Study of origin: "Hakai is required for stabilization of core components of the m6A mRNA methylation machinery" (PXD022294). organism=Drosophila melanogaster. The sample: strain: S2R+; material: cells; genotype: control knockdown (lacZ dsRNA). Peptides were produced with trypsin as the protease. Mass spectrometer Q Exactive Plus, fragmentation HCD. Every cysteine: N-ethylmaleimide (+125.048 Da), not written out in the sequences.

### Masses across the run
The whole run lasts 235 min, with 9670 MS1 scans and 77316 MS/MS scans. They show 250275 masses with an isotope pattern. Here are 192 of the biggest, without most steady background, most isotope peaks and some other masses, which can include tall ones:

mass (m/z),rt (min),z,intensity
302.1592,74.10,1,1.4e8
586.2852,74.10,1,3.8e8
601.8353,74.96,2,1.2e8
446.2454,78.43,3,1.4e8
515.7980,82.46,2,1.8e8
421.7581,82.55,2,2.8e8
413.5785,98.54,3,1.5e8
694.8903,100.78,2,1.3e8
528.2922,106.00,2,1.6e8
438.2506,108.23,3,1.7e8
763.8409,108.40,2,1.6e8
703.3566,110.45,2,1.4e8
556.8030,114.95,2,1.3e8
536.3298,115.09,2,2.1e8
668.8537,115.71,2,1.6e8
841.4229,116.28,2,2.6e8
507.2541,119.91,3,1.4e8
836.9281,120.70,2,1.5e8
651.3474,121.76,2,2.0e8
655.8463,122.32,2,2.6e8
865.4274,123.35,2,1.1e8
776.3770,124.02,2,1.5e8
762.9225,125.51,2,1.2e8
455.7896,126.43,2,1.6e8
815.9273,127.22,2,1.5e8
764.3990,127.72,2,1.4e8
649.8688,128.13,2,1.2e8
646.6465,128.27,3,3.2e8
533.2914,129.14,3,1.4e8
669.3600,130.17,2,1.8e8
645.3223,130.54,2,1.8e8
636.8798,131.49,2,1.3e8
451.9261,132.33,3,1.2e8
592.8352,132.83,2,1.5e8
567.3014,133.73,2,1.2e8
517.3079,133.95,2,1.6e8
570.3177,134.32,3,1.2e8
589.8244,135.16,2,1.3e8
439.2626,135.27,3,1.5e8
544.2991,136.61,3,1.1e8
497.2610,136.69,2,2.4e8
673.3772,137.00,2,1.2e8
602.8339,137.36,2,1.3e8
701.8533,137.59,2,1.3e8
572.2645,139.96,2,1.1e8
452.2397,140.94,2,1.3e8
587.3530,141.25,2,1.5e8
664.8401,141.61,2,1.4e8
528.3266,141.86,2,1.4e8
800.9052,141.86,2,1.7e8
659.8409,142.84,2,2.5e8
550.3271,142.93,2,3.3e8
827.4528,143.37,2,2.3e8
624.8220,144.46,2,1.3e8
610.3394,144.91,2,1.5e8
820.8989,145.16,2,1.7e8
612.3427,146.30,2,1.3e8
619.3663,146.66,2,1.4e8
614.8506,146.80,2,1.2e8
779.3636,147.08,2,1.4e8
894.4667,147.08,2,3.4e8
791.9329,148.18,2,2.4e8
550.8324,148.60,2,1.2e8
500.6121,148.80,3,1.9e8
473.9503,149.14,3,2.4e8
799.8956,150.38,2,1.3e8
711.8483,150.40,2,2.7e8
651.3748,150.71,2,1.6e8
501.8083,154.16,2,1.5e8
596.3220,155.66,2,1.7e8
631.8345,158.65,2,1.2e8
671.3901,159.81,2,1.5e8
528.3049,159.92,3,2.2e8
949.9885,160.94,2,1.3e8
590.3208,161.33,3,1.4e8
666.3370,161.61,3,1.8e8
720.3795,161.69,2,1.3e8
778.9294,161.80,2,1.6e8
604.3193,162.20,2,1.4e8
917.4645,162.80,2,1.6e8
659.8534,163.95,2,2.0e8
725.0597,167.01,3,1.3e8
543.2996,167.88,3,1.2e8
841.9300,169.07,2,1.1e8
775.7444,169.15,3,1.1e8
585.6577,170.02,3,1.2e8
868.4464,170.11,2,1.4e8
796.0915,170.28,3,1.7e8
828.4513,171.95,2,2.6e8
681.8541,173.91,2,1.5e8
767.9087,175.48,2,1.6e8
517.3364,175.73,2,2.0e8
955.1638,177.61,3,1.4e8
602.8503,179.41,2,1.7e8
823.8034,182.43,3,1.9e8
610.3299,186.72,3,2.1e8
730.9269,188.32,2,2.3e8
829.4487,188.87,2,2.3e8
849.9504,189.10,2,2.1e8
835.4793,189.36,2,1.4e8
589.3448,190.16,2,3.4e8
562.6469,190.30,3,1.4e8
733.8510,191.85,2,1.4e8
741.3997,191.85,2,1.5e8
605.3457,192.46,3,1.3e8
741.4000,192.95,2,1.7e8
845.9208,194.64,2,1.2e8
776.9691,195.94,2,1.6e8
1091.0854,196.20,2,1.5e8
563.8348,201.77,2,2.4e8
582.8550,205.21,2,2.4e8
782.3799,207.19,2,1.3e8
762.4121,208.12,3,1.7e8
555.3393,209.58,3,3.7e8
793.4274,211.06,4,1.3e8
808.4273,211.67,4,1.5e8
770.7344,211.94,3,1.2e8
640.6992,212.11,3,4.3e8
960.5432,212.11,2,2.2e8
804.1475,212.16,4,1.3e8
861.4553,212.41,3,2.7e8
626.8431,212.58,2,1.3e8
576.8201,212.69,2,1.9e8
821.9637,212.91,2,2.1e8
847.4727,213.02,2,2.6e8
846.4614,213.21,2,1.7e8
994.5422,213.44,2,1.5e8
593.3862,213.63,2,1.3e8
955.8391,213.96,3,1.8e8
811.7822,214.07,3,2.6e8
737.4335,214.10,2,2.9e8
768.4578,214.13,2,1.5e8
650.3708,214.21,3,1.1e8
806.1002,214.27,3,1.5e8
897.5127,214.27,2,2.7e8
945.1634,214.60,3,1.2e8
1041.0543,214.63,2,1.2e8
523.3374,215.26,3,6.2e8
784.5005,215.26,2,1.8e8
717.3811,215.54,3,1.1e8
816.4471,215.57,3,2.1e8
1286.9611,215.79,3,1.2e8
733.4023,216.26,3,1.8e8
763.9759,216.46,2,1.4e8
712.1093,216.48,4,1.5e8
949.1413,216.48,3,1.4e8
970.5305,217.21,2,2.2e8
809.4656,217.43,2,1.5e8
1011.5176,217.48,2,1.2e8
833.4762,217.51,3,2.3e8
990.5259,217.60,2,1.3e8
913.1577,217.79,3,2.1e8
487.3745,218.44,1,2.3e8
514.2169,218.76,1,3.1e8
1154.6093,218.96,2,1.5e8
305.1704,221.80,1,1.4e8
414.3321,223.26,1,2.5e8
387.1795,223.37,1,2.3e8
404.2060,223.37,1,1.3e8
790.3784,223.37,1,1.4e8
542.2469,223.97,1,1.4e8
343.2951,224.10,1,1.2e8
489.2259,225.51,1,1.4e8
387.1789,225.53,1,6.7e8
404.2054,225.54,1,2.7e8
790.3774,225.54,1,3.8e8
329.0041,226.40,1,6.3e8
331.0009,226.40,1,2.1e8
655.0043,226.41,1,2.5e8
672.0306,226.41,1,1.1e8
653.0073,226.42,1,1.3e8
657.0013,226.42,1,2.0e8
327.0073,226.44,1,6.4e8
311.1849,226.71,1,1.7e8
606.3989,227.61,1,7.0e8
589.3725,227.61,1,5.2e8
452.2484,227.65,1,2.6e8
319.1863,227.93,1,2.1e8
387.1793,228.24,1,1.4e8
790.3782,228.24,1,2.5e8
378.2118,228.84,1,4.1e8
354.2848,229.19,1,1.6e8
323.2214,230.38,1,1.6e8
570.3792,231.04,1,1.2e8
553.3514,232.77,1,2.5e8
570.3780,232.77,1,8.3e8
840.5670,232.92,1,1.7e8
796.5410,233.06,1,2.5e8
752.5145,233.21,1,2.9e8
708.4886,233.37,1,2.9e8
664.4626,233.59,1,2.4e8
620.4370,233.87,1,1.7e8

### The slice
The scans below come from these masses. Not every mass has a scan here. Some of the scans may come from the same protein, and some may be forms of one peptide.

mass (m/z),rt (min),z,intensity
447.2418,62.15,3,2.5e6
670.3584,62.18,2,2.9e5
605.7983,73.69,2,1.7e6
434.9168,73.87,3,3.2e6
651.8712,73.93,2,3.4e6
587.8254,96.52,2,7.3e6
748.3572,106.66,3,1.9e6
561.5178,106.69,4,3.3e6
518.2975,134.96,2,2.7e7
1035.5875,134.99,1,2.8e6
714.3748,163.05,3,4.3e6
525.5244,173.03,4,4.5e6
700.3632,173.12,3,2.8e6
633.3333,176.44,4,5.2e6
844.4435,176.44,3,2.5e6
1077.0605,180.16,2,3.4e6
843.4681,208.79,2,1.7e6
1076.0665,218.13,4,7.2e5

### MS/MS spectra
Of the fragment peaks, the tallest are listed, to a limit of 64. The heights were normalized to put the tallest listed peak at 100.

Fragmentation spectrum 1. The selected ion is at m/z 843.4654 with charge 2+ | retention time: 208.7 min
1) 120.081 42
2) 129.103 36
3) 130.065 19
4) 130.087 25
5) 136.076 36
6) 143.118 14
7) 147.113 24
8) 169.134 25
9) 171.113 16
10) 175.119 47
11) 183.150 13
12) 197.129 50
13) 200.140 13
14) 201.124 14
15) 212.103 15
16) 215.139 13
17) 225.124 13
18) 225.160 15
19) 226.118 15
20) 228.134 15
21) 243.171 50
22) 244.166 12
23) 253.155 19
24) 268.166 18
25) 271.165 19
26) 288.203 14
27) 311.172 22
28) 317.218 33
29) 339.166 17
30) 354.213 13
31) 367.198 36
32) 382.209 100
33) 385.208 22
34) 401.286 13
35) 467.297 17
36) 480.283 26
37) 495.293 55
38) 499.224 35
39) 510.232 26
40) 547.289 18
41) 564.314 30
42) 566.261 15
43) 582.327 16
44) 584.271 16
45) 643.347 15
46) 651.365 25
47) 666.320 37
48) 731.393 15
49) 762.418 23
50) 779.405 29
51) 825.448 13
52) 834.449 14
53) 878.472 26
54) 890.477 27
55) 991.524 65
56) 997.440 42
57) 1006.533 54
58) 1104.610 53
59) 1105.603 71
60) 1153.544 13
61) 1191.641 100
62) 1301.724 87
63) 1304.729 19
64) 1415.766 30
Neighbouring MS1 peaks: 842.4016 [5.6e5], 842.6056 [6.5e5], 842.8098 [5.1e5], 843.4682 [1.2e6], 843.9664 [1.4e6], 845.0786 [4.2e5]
Proposed sequence: [Delta:H(2)C(2)]-LGANLSLTQTMEIIR
Confidence: 0.85
Alternative assignments: -
Annotation: 169.134 -> a2; 175.119 -> y1; 197.129 -> b2; 268.166 -> b3; 288.203 -> y2; 354.213 -> a4; 382.209 -> b4; 401.286 -> y3; 467.297 -> a5; 495.293 -> b5; 564.314 -> b6-H2O; 582.327 -> b6; 762.418 -> y6; 890.477 -> y7; 991.524 -> y8; 1104.610 -> y9; 1191.641 -> y10; 1304.729 -> y11

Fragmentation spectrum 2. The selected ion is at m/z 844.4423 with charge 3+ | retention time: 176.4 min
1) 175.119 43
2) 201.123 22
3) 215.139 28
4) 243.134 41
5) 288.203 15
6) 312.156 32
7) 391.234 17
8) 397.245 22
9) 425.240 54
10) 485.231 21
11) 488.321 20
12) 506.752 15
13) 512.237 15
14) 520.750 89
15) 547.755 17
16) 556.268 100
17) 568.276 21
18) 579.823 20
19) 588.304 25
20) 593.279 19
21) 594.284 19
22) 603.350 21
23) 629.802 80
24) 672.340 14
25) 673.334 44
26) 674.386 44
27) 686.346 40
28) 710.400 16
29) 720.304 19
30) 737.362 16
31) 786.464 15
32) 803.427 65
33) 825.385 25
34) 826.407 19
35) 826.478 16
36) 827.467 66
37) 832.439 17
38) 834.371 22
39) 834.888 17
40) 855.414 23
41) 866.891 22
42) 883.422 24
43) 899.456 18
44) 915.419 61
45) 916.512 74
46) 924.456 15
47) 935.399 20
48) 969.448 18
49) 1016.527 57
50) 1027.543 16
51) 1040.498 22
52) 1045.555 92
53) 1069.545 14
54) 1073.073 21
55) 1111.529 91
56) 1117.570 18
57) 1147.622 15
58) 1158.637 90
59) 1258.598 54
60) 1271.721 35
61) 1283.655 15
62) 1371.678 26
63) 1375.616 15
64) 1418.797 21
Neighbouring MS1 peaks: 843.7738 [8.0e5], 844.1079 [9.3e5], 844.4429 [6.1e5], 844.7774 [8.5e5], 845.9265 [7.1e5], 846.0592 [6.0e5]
Proposed sequence: AQNAHAYVNAAFLLELEADNKVK selected as M+2
Confidence: 0.99
Alternative assignments: -
Annotation: 215.139 -> internal-LE-CO; 243.134 -> internal-LE; 485.231 -> b9++; 488.321 -> y4; 512.237 -> b10-NH3++; 520.750 -> b10++; 547.755 -> b11-NH3++; 556.268 -> b11++; 579.823 -> y10++; 593.279 -> b6; 594.284 -> b6 13C; 603.350 -> y5; 629.802 -> b12++; 674.386 -> y6; 686.346 -> b13++; 803.427 -> y7; 855.414 -> b8; 916.512 -> y8; 969.448 -> b9; 1027.543 -> y9-H2O; 1040.498 -> b10; 1045.555 -> y9; 1073.073 -> y19++; 1111.529 -> b11; 1158.637 -> y10; 1258.598 -> b12; 1271.721 -> y11; 1371.678 -> b13; 1418.797 -> y12

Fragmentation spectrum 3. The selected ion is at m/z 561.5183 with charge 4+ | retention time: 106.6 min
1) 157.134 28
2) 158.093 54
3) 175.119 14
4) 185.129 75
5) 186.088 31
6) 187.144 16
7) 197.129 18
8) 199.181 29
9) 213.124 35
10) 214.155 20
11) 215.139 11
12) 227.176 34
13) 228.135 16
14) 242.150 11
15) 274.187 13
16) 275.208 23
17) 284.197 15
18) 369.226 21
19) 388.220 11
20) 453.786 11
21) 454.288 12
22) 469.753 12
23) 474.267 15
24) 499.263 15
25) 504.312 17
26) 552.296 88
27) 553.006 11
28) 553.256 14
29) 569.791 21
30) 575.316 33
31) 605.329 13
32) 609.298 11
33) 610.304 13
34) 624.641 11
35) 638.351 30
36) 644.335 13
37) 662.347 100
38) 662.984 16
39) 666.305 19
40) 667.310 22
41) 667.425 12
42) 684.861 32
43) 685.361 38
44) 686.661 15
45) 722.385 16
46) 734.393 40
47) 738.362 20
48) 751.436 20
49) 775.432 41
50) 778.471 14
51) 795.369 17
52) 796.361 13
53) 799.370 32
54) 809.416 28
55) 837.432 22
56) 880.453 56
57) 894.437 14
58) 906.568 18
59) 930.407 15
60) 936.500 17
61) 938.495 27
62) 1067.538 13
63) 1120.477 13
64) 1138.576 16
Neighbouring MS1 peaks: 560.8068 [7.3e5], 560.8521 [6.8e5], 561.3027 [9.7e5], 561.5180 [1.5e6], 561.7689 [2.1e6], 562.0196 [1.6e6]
Proposed sequence: NAADEKEM[Oxidation]SLAEYLGTNDKK
Confidence: 0.99
Alternative assignments: -
Annotation: 158.093 -> a2; 186.088 -> b2; 275.208 -> y2; 388.220 -> y7++; 469.753 -> y8++; 569.791 -> y10++; 605.329 -> y5; 624.641 -> y16+++; 644.335 -> y6-H2O; 662.347 -> y6; 662.984 -> y17+++; 686.661 -> y18+++; 775.432 -> y7; 799.370 -> y14-NH3++; 938.495 -> y8; 1067.538 -> y9; 1138.576 -> y10

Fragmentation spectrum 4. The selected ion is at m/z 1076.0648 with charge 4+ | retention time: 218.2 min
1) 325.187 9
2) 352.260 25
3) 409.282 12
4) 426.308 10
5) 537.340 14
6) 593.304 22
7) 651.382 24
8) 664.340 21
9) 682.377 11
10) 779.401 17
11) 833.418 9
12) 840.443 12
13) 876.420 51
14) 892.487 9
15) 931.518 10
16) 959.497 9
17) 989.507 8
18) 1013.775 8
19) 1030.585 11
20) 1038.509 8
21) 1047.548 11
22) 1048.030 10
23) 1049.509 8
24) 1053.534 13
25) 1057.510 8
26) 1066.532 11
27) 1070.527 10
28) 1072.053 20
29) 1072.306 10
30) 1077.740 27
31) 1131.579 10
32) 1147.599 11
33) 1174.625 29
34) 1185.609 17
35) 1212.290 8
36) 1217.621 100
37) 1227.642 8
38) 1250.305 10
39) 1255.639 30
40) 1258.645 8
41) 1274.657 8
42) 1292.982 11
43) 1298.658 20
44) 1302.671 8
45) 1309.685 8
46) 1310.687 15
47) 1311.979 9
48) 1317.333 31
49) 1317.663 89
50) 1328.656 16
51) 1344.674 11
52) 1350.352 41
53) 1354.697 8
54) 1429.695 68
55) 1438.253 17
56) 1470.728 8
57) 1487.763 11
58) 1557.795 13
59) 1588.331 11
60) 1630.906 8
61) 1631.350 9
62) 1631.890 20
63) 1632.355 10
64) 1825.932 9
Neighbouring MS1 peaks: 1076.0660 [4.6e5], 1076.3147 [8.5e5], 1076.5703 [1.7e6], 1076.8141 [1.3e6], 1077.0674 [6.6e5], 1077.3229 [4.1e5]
Proposed sequence: [Delta:H(2)C(2)]-LLVGQNPYESSLVEQTFTKLEDLIKPDEVLPDASPAYR
Confidence: 0.35
Alternative assignments: -
Annotation: 352.260 -> b3; 409.282 -> b4; 537.340 -> b5; 593.304 -> y5; 651.382 -> b6; 664.340 -> y6; 779.401 -> y14++; 876.420 -> y8; 892.487 -> y16++; 989.507 -> y9; 1072.053 -> b19-H2O++; 1217.621 -> y11; 1255.639 -> y33+++; 1309.685 -> y23++; 1317.333 -> y35+++; 1317.663 -> y35+++ 13C; 1350.352 -> y36+++; 1429.695 -> y13; 1438.253 -> y25++; 1487.763 -> y26++; 1557.795 -> y14; 1631.350 -> y29++; 1825.932 -> y32++

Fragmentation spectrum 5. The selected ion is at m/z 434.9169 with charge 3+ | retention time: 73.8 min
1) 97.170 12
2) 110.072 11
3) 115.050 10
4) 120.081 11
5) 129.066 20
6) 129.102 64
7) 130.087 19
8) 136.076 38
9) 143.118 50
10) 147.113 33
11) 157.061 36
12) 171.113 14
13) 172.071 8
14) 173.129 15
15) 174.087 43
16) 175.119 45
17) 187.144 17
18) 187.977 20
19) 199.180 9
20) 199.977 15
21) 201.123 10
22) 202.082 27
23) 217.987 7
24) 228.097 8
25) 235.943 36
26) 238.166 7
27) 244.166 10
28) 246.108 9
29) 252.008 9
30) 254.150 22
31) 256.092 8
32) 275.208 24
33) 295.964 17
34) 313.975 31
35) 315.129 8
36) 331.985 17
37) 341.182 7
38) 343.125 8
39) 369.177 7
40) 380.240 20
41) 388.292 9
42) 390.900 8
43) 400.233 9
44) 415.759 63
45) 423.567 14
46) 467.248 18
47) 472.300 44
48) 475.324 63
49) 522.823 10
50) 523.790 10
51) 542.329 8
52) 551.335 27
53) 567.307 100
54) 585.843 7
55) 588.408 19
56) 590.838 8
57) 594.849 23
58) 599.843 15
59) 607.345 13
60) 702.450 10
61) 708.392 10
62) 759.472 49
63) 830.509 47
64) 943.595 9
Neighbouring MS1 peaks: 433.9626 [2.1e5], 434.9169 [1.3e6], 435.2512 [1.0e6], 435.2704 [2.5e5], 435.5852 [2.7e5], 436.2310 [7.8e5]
Proposed sequence: NSGTLAGNISIKK
Confidence: 0.99
Alternative assignments: -
Annotation: 129.066 -> internal-AG; 129.102 -> y1-H2O; 130.087 -> y1-NH3; 147.113 -> y1; 172.071 -> internal-GN; 173.129 -> internal-IS-CO; 174.087 -> a2; 201.123 -> internal-IS; 202.082 -> b2; 228.097 -> internal-SGT-H2O; 238.166 -> y4++; 246.108 -> internal-SGT; 275.208 -> y2; 343.125 -> b4-NH3; 380.240 -> y7++; 388.292 -> y3; 415.759 -> y8++; 472.300 -> y9++; 475.324 -> y4; 522.823 -> y10++; 542.329 -> y11-H2O++; 551.335 -> y11++; 585.843 -> y12-H2O++; 588.408 -> y5; 594.849 -> y12++; 702.450 -> y6; 759.472 -> y7; 830.509 -> y8; 943.595 -> y9

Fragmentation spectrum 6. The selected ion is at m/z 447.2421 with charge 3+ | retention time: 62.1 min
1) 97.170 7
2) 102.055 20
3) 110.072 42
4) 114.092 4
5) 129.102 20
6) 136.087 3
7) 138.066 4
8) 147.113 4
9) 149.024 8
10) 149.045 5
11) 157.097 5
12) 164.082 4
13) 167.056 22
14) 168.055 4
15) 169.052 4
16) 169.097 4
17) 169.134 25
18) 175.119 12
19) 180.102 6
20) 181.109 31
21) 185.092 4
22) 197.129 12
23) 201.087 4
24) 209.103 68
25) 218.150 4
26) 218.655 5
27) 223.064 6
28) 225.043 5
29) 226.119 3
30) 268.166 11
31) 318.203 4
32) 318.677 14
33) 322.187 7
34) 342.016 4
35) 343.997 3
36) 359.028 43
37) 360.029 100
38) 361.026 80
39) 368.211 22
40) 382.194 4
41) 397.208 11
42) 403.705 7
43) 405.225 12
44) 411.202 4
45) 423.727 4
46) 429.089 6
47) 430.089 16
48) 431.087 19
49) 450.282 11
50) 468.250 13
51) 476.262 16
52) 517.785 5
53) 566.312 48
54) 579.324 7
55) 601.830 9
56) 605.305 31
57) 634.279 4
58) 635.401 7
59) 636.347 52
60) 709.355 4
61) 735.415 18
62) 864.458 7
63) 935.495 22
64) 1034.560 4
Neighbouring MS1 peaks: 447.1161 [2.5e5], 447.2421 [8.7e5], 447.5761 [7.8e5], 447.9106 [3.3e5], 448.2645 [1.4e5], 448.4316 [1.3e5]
Proposed sequence: HAPVAEVGEKFR
Confidence: 0.99
Alternative assignments: -
Annotation: 102.055 -> E immonium; 110.072 -> H immonium; 129.102 -> internal-VG-CO; 157.097 -> internal-VG; 169.097 -> internal-AP; 169.134 -> internal-PV-CO; 175.119 -> y1; 181.109 -> a2; 197.129 -> internal-PV; 201.087 -> internal-AE; 209.103 -> b2; 268.166 -> internal-APV; 318.677 -> y5++; 322.187 -> y2; 368.211 -> y6++; 397.208 -> internal-PVAE; 405.225 -> b4; 423.727 -> y7-H2O++; 450.282 -> y3; 468.250 -> y8++; 476.262 -> b5; 517.785 -> y9++; 566.312 -> y10++; 579.324 -> y4; 601.830 -> y11++; 605.305 -> b6; 636.347 -> y5; 735.415 -> y6; 864.458 -> y7; 935.495 -> y8; 1034.560 -> y9

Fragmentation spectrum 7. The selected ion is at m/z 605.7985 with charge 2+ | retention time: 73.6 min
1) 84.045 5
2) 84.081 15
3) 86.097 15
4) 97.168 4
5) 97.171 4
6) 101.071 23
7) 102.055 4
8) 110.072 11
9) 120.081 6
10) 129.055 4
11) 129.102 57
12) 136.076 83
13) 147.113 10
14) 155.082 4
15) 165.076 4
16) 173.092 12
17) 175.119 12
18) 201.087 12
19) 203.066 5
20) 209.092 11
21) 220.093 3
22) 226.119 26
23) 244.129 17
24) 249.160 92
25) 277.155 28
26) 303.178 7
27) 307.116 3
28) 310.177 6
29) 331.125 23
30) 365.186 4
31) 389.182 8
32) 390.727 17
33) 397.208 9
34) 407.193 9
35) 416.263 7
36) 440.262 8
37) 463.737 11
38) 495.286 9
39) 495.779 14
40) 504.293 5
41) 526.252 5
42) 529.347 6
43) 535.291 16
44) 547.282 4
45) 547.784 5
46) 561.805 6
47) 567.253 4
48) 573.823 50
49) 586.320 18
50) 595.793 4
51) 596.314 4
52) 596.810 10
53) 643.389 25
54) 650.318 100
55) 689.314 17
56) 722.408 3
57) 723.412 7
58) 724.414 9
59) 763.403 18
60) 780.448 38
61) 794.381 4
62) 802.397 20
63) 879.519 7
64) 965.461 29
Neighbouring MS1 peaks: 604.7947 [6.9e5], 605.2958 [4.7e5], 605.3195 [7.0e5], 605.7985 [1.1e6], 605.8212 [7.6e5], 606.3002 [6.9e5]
Proposed sequence: DKYIYESYK selected as M+2
Confidence: 0.99
Alternative assignments: -
Annotation: 84.045 -> E-H2O immonium; 84.081 -> K-NH3 immonium; 86.097 -> L/I immonium; 102.055 -> E immonium; 129.102 -> y1-H2O; 136.076 -> Y immonium; 147.113 -> y1; 226.119 -> b2-H2O; 244.129 -> b2; 310.177 -> y2; 389.182 -> b3-H2O; 397.208 -> y3; 407.193 -> b3; 526.252 -> y4; 547.282 -> y8++; 547.784 -> y8++ 13C; 595.793 -> parent-H2O++; 689.314 -> y5; 802.397 -> y6; 965.461 -> y7

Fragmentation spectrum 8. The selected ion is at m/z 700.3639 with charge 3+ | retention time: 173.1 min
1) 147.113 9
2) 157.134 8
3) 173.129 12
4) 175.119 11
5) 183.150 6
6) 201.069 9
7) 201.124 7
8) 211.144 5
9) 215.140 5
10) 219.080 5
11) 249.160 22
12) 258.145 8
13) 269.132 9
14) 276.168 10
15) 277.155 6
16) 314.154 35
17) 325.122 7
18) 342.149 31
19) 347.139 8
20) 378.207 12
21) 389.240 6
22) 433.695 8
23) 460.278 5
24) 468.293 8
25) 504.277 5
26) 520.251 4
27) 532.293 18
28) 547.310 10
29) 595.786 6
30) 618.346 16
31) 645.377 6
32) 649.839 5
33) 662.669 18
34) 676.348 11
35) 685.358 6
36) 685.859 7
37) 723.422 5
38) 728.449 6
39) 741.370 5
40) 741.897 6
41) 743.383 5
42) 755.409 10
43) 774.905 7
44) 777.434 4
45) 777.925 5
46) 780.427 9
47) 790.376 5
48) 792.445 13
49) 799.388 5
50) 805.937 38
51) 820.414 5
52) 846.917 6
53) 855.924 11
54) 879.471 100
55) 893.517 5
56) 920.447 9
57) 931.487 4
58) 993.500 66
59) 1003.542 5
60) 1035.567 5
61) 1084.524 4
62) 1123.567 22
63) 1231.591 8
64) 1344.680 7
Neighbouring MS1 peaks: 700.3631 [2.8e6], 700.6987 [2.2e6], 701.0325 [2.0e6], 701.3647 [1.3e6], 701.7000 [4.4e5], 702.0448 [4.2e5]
Proposed sequence: ICFGGIRPDFIHASAIEK
Confidence: 0.99
Alternative assignments: -
Annotation: 147.113 -> y1; 258.145 -> y2-H2O; 314.154 -> a2; 342.149 -> b2; 378.207 -> y7++; 389.240 -> y3; 460.278 -> y4; 547.310 -> y5; 618.346 -> y6; 662.669 -> y17+++; 741.370 -> b12++; 755.409 -> y7; 777.434 -> y14++; 805.937 -> y15++; 820.414 -> b14++; 846.917 -> b15-H2O++; 855.924 -> b15++; 879.471 -> y16++; 993.500 -> y17++; 1084.524 -> b9; 1231.591 -> b10; 1344.680 -> b11

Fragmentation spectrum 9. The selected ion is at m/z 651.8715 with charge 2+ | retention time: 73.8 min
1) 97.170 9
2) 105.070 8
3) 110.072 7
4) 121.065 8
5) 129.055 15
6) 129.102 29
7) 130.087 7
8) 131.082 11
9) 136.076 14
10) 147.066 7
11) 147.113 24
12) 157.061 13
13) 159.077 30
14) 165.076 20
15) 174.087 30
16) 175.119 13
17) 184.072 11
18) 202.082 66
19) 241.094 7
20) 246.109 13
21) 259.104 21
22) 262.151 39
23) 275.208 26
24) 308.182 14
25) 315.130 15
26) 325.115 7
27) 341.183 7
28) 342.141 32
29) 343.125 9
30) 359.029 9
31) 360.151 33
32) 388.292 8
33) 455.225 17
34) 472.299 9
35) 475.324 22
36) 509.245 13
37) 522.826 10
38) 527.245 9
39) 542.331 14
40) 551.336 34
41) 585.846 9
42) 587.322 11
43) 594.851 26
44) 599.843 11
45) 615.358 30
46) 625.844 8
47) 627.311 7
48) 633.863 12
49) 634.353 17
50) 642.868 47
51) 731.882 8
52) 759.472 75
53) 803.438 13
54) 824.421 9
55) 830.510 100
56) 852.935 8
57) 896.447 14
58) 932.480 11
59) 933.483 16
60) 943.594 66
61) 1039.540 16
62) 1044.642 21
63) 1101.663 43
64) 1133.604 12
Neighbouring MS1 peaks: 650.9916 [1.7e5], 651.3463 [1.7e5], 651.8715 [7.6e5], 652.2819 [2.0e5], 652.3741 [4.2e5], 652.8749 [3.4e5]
Same neutral mass as scan 5, at another charge and at about the same time. The peaks in common include that scan's y4, y7, y8, y9, y9++, y10++, y11++ and y12++.
Proposed sequence: NSGTLAGNISIKK
Confidence: 0.99
Alternative assignments: -
Annotation: 129.102 -> y1-H2O; 130.087 -> y1-NH3; 131.082 -> internal-GT-CO; 147.113 -> y1; 159.077 -> internal-GT; 174.087 -> a2; 184.072 -> b2-H2O; 202.082 -> b2; 241.094 -> b3-H2O; 246.109 -> internal-SGT; 259.104 -> b3; 275.208 -> y2; 342.141 -> b4-H2O; 343.125 -> b4-NH3; 360.151 -> b4; 388.292 -> y3; 455.225 -> b5-H2O; 472.299 -> y9++; 475.324 -> y4; 522.826 -> y10++; 527.245 -> b6-NH3; 542.331 -> y11-H2O++; 551.336 -> y11++; 585.846 -> y12-H2O++; 594.851 -> y12++; 642.868 -> parent-H2O++; 759.472 -> y7; 830.510 -> y8; 943.594 -> y9; 1044.642 -> y10; 1101.663 -> y11

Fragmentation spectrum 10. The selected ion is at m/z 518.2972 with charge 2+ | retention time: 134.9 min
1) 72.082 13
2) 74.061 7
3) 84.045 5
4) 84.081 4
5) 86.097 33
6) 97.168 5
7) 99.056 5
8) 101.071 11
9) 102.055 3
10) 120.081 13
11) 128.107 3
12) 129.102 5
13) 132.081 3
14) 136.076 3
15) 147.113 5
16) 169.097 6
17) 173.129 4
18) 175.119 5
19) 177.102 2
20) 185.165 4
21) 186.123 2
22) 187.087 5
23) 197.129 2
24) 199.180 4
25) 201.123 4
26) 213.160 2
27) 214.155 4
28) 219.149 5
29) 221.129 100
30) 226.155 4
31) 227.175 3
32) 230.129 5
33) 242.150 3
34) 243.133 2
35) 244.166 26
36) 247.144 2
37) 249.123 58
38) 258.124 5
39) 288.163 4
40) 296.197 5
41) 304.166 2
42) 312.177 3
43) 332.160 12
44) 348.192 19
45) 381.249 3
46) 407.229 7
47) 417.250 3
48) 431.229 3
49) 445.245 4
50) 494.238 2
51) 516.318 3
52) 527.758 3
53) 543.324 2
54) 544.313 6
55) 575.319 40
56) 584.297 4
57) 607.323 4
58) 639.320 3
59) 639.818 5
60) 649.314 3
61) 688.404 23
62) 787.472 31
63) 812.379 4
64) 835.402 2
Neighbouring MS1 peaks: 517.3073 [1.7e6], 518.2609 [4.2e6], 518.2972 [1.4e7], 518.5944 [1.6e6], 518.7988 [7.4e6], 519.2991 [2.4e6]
Proposed sequence: TFVLPAYPK
Confidence: 0.99
Alternative assignments: -
Annotation: 72.082 -> V immonium; 74.061 -> a1; 84.081 -> K-NH3 immonium; 86.097 -> L/I immonium; 120.081 -> F immonium; 129.102 -> y1-H2O; 136.076 -> Y immonium; 147.113 -> y1; 169.097 -> internal-PA; 185.165 -> internal-VL-CO; 213.160 -> internal-VL; 219.149 -> internal-FV-CO; 221.129 -> a2; 226.155 -> y2-H2O; 244.166 -> y2; 247.144 -> internal-FV; 249.123 -> b2; 288.163 -> y5++; 332.160 -> internal-PAY; 348.192 -> b3; 381.249 -> internal-VLPA; 407.229 -> y3; 445.245 -> internal-LPAY; 575.319 -> y5; 688.404 -> y6; 787.472 -> y7

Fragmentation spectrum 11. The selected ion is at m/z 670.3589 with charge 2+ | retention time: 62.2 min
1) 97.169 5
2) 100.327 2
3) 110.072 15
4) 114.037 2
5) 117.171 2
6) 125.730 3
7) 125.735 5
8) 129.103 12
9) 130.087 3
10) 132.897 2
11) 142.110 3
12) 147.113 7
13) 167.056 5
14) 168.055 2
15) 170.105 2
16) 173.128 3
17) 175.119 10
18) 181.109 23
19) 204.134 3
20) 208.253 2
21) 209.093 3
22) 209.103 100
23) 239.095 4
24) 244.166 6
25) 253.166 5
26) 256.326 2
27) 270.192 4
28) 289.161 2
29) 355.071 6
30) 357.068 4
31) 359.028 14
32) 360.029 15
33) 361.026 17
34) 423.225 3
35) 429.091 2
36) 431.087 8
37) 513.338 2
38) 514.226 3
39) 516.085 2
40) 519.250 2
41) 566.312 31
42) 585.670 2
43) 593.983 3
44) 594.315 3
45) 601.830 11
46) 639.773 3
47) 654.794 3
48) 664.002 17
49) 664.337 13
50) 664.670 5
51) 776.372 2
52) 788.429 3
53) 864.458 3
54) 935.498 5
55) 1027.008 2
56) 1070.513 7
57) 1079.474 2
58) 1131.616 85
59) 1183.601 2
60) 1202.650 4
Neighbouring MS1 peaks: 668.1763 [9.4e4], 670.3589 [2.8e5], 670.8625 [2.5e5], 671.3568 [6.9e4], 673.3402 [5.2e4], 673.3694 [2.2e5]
Same neutral mass as scan 6, in a different charge state and at about the same time. Shared peaks include scan 6's b2, y1, y7, y8, y10++ and y11++.
Proposed sequence: HAPVAEVGEKFR
Confidence: 0.90
Alternative assignments: -
Annotation: 110.072 -> H immonium; 175.119 -> y1; 181.109 -> a2; 209.103 -> b2; 566.312 -> y10++; 601.830 -> y11++; 864.458 -> y7; 935.498 -> y8; 1131.616 -> y10; 1202.650 -> y11

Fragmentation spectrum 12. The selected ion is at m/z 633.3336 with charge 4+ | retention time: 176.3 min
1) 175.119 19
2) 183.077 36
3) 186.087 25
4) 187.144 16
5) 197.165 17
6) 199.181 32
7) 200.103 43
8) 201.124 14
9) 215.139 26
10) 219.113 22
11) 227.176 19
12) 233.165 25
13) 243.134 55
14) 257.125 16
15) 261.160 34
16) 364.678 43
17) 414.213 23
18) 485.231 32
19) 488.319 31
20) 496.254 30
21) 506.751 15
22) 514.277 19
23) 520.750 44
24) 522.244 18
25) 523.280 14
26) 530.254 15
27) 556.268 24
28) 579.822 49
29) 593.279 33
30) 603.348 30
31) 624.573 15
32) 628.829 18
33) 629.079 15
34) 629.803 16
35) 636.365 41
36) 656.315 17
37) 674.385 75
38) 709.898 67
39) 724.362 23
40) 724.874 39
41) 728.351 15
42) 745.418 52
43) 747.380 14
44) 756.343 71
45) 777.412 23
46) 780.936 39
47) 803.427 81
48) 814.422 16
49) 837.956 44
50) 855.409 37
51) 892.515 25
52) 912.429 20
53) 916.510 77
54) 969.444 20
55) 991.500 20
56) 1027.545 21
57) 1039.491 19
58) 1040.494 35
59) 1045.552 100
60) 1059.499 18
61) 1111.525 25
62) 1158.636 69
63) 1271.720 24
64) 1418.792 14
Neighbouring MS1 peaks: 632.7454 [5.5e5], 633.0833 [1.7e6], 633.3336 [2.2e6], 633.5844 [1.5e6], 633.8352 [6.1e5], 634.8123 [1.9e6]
Proposed sequence: AQNAHAYVNAAFLLELEADNKVK selected as M+1
Confidence: 0.99
Alternative assignments: -
Annotation: 183.077 -> b2-NH3; 186.087 -> internal-NA; 199.181 -> internal-LL-CO; 200.103 -> b2; 215.139 -> internal-LE-CO; 219.113 -> internal-AF; 227.176 -> internal-LL; 233.165 -> internal-FL-CO; 243.134 -> internal-LE; 257.125 -> internal-NAA; 261.160 -> internal-FL; 485.231 -> b9++; 488.319 -> y4; 514.277 -> y9-H2O++; 520.750 -> b10++; 522.244 -> b5; 523.280 -> y9++; 556.268 -> b11++; 579.822 -> y10++; 593.279 -> b6; 603.348 -> y5; 628.829 -> parent-NH3++++; 629.079 -> parent-NH3++++ 13C; 629.803 -> b12++; 636.365 -> y11++; 674.385 -> y6; 709.898 -> y12++; 728.351 -> a7; 745.418 -> y13++; 756.343 -> b7; 777.412 -> y21+++; 780.936 -> y14++; 803.427 -> y7; 837.956 -> y15++; 855.409 -> b8; 916.510 -> y8; 1027.545 -> y9-H2O; 1040.494 -> b10; 1045.552 -> y9; 1111.525 -> b11; 1158.636 -> y10; 1271.720 -> y11; 1418.792 -> y12

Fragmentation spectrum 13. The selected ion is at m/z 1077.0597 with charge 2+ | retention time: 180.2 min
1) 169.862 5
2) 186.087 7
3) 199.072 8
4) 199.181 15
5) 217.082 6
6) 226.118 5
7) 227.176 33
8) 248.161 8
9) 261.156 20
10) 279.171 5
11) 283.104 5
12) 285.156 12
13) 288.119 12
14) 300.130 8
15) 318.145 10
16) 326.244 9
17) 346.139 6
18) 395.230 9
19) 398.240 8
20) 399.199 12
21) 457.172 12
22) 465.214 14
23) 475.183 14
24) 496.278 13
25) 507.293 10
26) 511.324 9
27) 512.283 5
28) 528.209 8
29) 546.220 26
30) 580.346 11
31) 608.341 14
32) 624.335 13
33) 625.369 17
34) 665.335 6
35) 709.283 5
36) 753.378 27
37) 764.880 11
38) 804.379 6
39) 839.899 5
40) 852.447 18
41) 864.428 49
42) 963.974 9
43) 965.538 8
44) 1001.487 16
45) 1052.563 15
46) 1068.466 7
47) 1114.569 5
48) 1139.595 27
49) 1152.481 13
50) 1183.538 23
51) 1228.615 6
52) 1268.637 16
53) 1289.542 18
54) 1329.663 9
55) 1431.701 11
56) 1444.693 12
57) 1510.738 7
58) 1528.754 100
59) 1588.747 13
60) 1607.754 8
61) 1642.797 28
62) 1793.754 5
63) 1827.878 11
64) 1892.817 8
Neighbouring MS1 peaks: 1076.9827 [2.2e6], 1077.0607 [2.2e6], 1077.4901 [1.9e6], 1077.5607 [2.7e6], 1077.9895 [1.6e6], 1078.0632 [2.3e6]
Proposed sequence: LLVGQNPYESSLVEQTFTK
Confidence: 0.99
Alternative assignments: -
Annotation: 186.087 -> internal-GQ; 199.072 -> internal-ES-H2O; 199.181 -> a2; 217.082 -> internal-ES; 227.176 -> b2; 248.161 -> y2; 285.156 -> internal-VGQ; 300.130 -> internal-GQN; 326.244 -> b3; 395.230 -> y3; 398.240 -> internal-LVGQ; 399.199 -> internal-VGQN; 496.278 -> y4; 511.324 -> b5; 608.341 -> b6-NH3; 624.335 -> y5; 625.369 -> b6; 753.378 -> y6; 764.880 -> y13++; 852.447 -> y7; 963.974 -> y17++; 965.538 -> y8; 1052.563 -> y9; 1139.595 -> y10; 1268.637 -> y11; 1431.701 -> y12; 1510.738 -> y13-H2O; 1528.754 -> y13; 1642.797 -> y14; 1827.878 -> y16

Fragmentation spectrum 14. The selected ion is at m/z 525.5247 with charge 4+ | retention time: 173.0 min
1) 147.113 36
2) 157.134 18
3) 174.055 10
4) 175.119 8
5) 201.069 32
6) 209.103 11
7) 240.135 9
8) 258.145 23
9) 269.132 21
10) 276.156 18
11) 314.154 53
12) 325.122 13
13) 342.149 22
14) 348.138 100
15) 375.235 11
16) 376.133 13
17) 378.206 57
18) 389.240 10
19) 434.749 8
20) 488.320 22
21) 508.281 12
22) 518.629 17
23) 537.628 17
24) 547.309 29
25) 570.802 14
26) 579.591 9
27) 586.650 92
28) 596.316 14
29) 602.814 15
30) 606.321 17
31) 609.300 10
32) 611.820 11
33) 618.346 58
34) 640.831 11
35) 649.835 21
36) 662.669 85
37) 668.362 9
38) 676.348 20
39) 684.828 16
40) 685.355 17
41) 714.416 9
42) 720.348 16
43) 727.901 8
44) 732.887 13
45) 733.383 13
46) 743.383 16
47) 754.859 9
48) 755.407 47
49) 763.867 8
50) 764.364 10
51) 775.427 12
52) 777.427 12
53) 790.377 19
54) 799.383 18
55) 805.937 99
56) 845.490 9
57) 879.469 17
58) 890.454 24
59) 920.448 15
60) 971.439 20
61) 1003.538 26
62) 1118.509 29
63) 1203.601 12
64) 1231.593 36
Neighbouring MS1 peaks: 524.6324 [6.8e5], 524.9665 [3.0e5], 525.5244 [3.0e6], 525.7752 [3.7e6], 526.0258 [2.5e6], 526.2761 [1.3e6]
The same neutral mass as scan 8, in a different charge state and at about the same time. Shared peaks include scan 8's y5, y6, y7, y7++, y14++, y15++, y16++ and y17+++.
Proposed sequence: ICFGGIRPDFIHASAIEK
Confidence: 0.99
Alternative assignments: -
Annotation: 147.113 -> y1; 209.103 -> internal-HA; 258.145 -> y2-H2O; 276.156 -> y2; 314.154 -> a2; 342.149 -> b2; 348.138 -> internal-CF-CO; 376.133 -> internal-CF; 378.206 -> y7++; 389.240 -> y3; 434.749 -> y8++; 508.281 -> y9++; 537.628 -> y15+++; 547.309 -> y5; 586.650 -> y16+++; 618.346 -> y6; 662.669 -> y17+++; 755.407 -> y7; 777.427 -> y14++; 805.937 -> y15++; 879.469 -> y16++; 1203.601 -> a10; 1231.593 -> b10

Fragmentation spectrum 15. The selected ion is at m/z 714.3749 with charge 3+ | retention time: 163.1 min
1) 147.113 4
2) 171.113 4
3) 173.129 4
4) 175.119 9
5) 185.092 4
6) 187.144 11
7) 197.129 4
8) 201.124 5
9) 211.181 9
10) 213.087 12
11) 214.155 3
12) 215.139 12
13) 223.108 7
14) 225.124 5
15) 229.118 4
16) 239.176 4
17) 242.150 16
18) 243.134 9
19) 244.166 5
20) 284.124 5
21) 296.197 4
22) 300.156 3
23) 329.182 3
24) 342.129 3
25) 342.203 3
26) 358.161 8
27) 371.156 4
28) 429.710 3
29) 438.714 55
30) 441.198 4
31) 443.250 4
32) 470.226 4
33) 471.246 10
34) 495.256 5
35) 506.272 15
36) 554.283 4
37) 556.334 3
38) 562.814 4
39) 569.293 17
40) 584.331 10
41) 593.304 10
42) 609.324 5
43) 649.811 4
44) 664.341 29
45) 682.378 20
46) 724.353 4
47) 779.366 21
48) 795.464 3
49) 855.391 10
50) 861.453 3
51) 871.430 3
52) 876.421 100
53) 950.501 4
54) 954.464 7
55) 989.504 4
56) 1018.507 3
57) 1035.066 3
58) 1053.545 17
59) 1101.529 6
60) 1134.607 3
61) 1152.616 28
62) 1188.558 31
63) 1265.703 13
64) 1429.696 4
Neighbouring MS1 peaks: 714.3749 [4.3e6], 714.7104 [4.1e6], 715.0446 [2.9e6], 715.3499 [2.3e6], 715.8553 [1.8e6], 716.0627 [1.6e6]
Proposed sequence: LEDLIKPDEVLPDASPAYR
Confidence: 0.99
Alternative assignments: -
Annotation: 175.119 -> y1; 185.092 -> internal-SP; 201.124 -> internal-DL-CO; 213.087 -> internal-PD; 215.139 -> a2; 225.124 -> b2-H2O; 229.118 -> internal-DL; 243.134 -> b2; 284.124 -> internal-PDA; 342.129 -> internal-PDE; 342.203 -> internal-DLI; 358.161 -> b3; 371.156 -> internal-PDAS; 429.710 -> y8-H2O++; 438.714 -> y8++; 441.198 -> internal-PDEV; 443.250 -> a4; 470.226 -> internal-KPDE; 471.246 -> b4; 495.256 -> y9++; 506.272 -> y4; 554.283 -> internal-PDEVL; 556.334 -> a5; 584.331 -> b5; 593.304 -> y5; 664.341 -> y6; 779.366 -> y7; 876.421 -> y8; 989.504 -> y9; 1053.545 -> b9; 1134.607 -> b10-H2O; 1152.616 -> b10; 1265.703 -> b11; 1429.696 -> y13
Apparently also in the isolation window: IQSFVMDTDFVK (2+), giving 147.113 -> y1; 242.150 -> b2; 329.182 -> b3; 609.324 -> y5; 724.353 -> y6; 855.391 -> y7; 954.464 -> y8; 1101.529 -> y9; 1188.558 -> y10

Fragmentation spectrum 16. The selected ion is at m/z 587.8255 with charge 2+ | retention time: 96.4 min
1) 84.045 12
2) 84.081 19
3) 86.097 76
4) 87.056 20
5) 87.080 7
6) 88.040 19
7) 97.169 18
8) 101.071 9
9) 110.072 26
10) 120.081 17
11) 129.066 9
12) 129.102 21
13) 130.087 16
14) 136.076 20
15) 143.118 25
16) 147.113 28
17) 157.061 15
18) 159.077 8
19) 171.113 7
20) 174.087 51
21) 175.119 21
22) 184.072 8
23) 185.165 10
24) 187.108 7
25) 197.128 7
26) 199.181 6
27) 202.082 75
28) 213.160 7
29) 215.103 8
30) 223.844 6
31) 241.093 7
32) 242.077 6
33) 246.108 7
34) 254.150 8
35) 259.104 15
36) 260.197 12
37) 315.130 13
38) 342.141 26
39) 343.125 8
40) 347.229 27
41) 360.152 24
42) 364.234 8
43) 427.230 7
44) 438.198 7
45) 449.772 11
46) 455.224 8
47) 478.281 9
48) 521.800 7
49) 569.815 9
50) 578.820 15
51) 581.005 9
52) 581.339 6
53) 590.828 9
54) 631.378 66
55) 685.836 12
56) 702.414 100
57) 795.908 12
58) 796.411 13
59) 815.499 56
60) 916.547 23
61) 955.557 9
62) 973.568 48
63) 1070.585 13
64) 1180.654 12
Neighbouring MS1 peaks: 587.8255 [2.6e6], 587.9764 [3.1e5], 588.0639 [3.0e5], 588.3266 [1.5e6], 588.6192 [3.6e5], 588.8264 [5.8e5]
Relative to scan 9, this peptide measures about 128.09 Da lighter. Recurring here: scan 9's b2, b3, b4 and y1. Shifted by that mass: scan 9's y3 to 260.197 (y2 here), y4 to 347.229 (y3 here), y7 to 631.378 (y6 here), y8 to 702.414 (y7 here), y9 to 815.499 (y8 here).
Proposed sequence: NSGTLAGNISIK
Confidence: 0.99
Alternative assignments: -
Annotation: 84.081 -> K-NH3 immonium; 86.097 -> L/I immonium; 87.056 -> a1; 101.071 -> internal-AG-CO; 129.066 -> internal-AG; 129.102 -> y1-H2O; 130.087 -> y1-NH3; 147.113 -> y1; 159.077 -> internal-GT; 174.087 -> a2; 184.072 -> b2-H2O; 202.082 -> b2; 241.093 -> b3-H2O; 242.077 -> b3-NH3; 246.108 -> internal-SGT; 259.104 -> b3; 260.197 -> y2; 342.141 -> b4-H2O; 343.125 -> b4-NH3; 347.229 -> y3; 360.152 -> b4; 449.772 -> y9-H2O++; 455.224 -> b5-H2O; 478.281 -> y10-H2O++; 521.800 -> y11-H2O++; 578.820 -> parent-H2O++; 631.378 -> y6; 702.414 -> y7; 815.499 -> y8; 916.547 -> y9; 955.557 -> y10-H2O; 973.568 -> y10

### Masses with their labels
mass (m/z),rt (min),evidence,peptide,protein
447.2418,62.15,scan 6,HAPVAEVGEKFR,AOX3
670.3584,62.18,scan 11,HAPVAEVGEKFR,AOX3
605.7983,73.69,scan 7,DKYIYESYK selected as M+2,AOX3
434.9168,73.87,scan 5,NSGTLAGNISIKK,AOX3
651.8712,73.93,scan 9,NSGTLAGNISIKK,AOX3
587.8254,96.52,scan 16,NSGTLAGNISIK,AOX3
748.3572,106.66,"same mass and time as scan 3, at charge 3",NAADEKEM[Oxidation]SLAEYLGTNDKK,AOX3
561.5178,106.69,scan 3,NAADEKEM[Oxidation]SLAEYLGTNDKK,AOX3
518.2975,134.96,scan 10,TFVLPAYPK,AOX3
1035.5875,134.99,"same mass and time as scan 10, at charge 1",TFVLPAYPK,AOX3
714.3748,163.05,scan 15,LEDLIKPDEVLPDASPAYR,AOX3
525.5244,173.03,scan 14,ICFGGIRPDFIHASAIEK,AOX3
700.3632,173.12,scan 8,ICFGGIRPDFIHASAIEK,AOX3
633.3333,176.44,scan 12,AQNAHAYVNAAFLLELEADNKVK selected as M+1,AOX3
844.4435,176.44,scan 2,AQNAHAYVNAAFLLELEADNKVK selected as M+2,AOX3
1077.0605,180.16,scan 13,LLVGQNPYESSLVEQTFTK,AOX3
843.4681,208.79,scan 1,[Delta:H(2)C(2)]-LGANLSLTQTMEIIR,AOX3
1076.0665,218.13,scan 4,[Delta:H(2)C(2)]-LLVGQNPYESSLVEQTFTKLEDLIKPDEVLPDASPAYR (only a guess),"AOX3, if the peptide is right"

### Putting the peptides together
- Scans 1, 2, 3, 5, 6, 7, 8, 9, 10, 11, 12, 13, 14, 15 and 16: 11 peptides of Aldehyde oxidase 3, isoform A (AOX3, Q9VF51). These scans cover residues 268-282, 310-322, 347-366, 371-388, 393-415, 419-474 and 489-500 of its 1254 residues. Scan 4 may belong here too.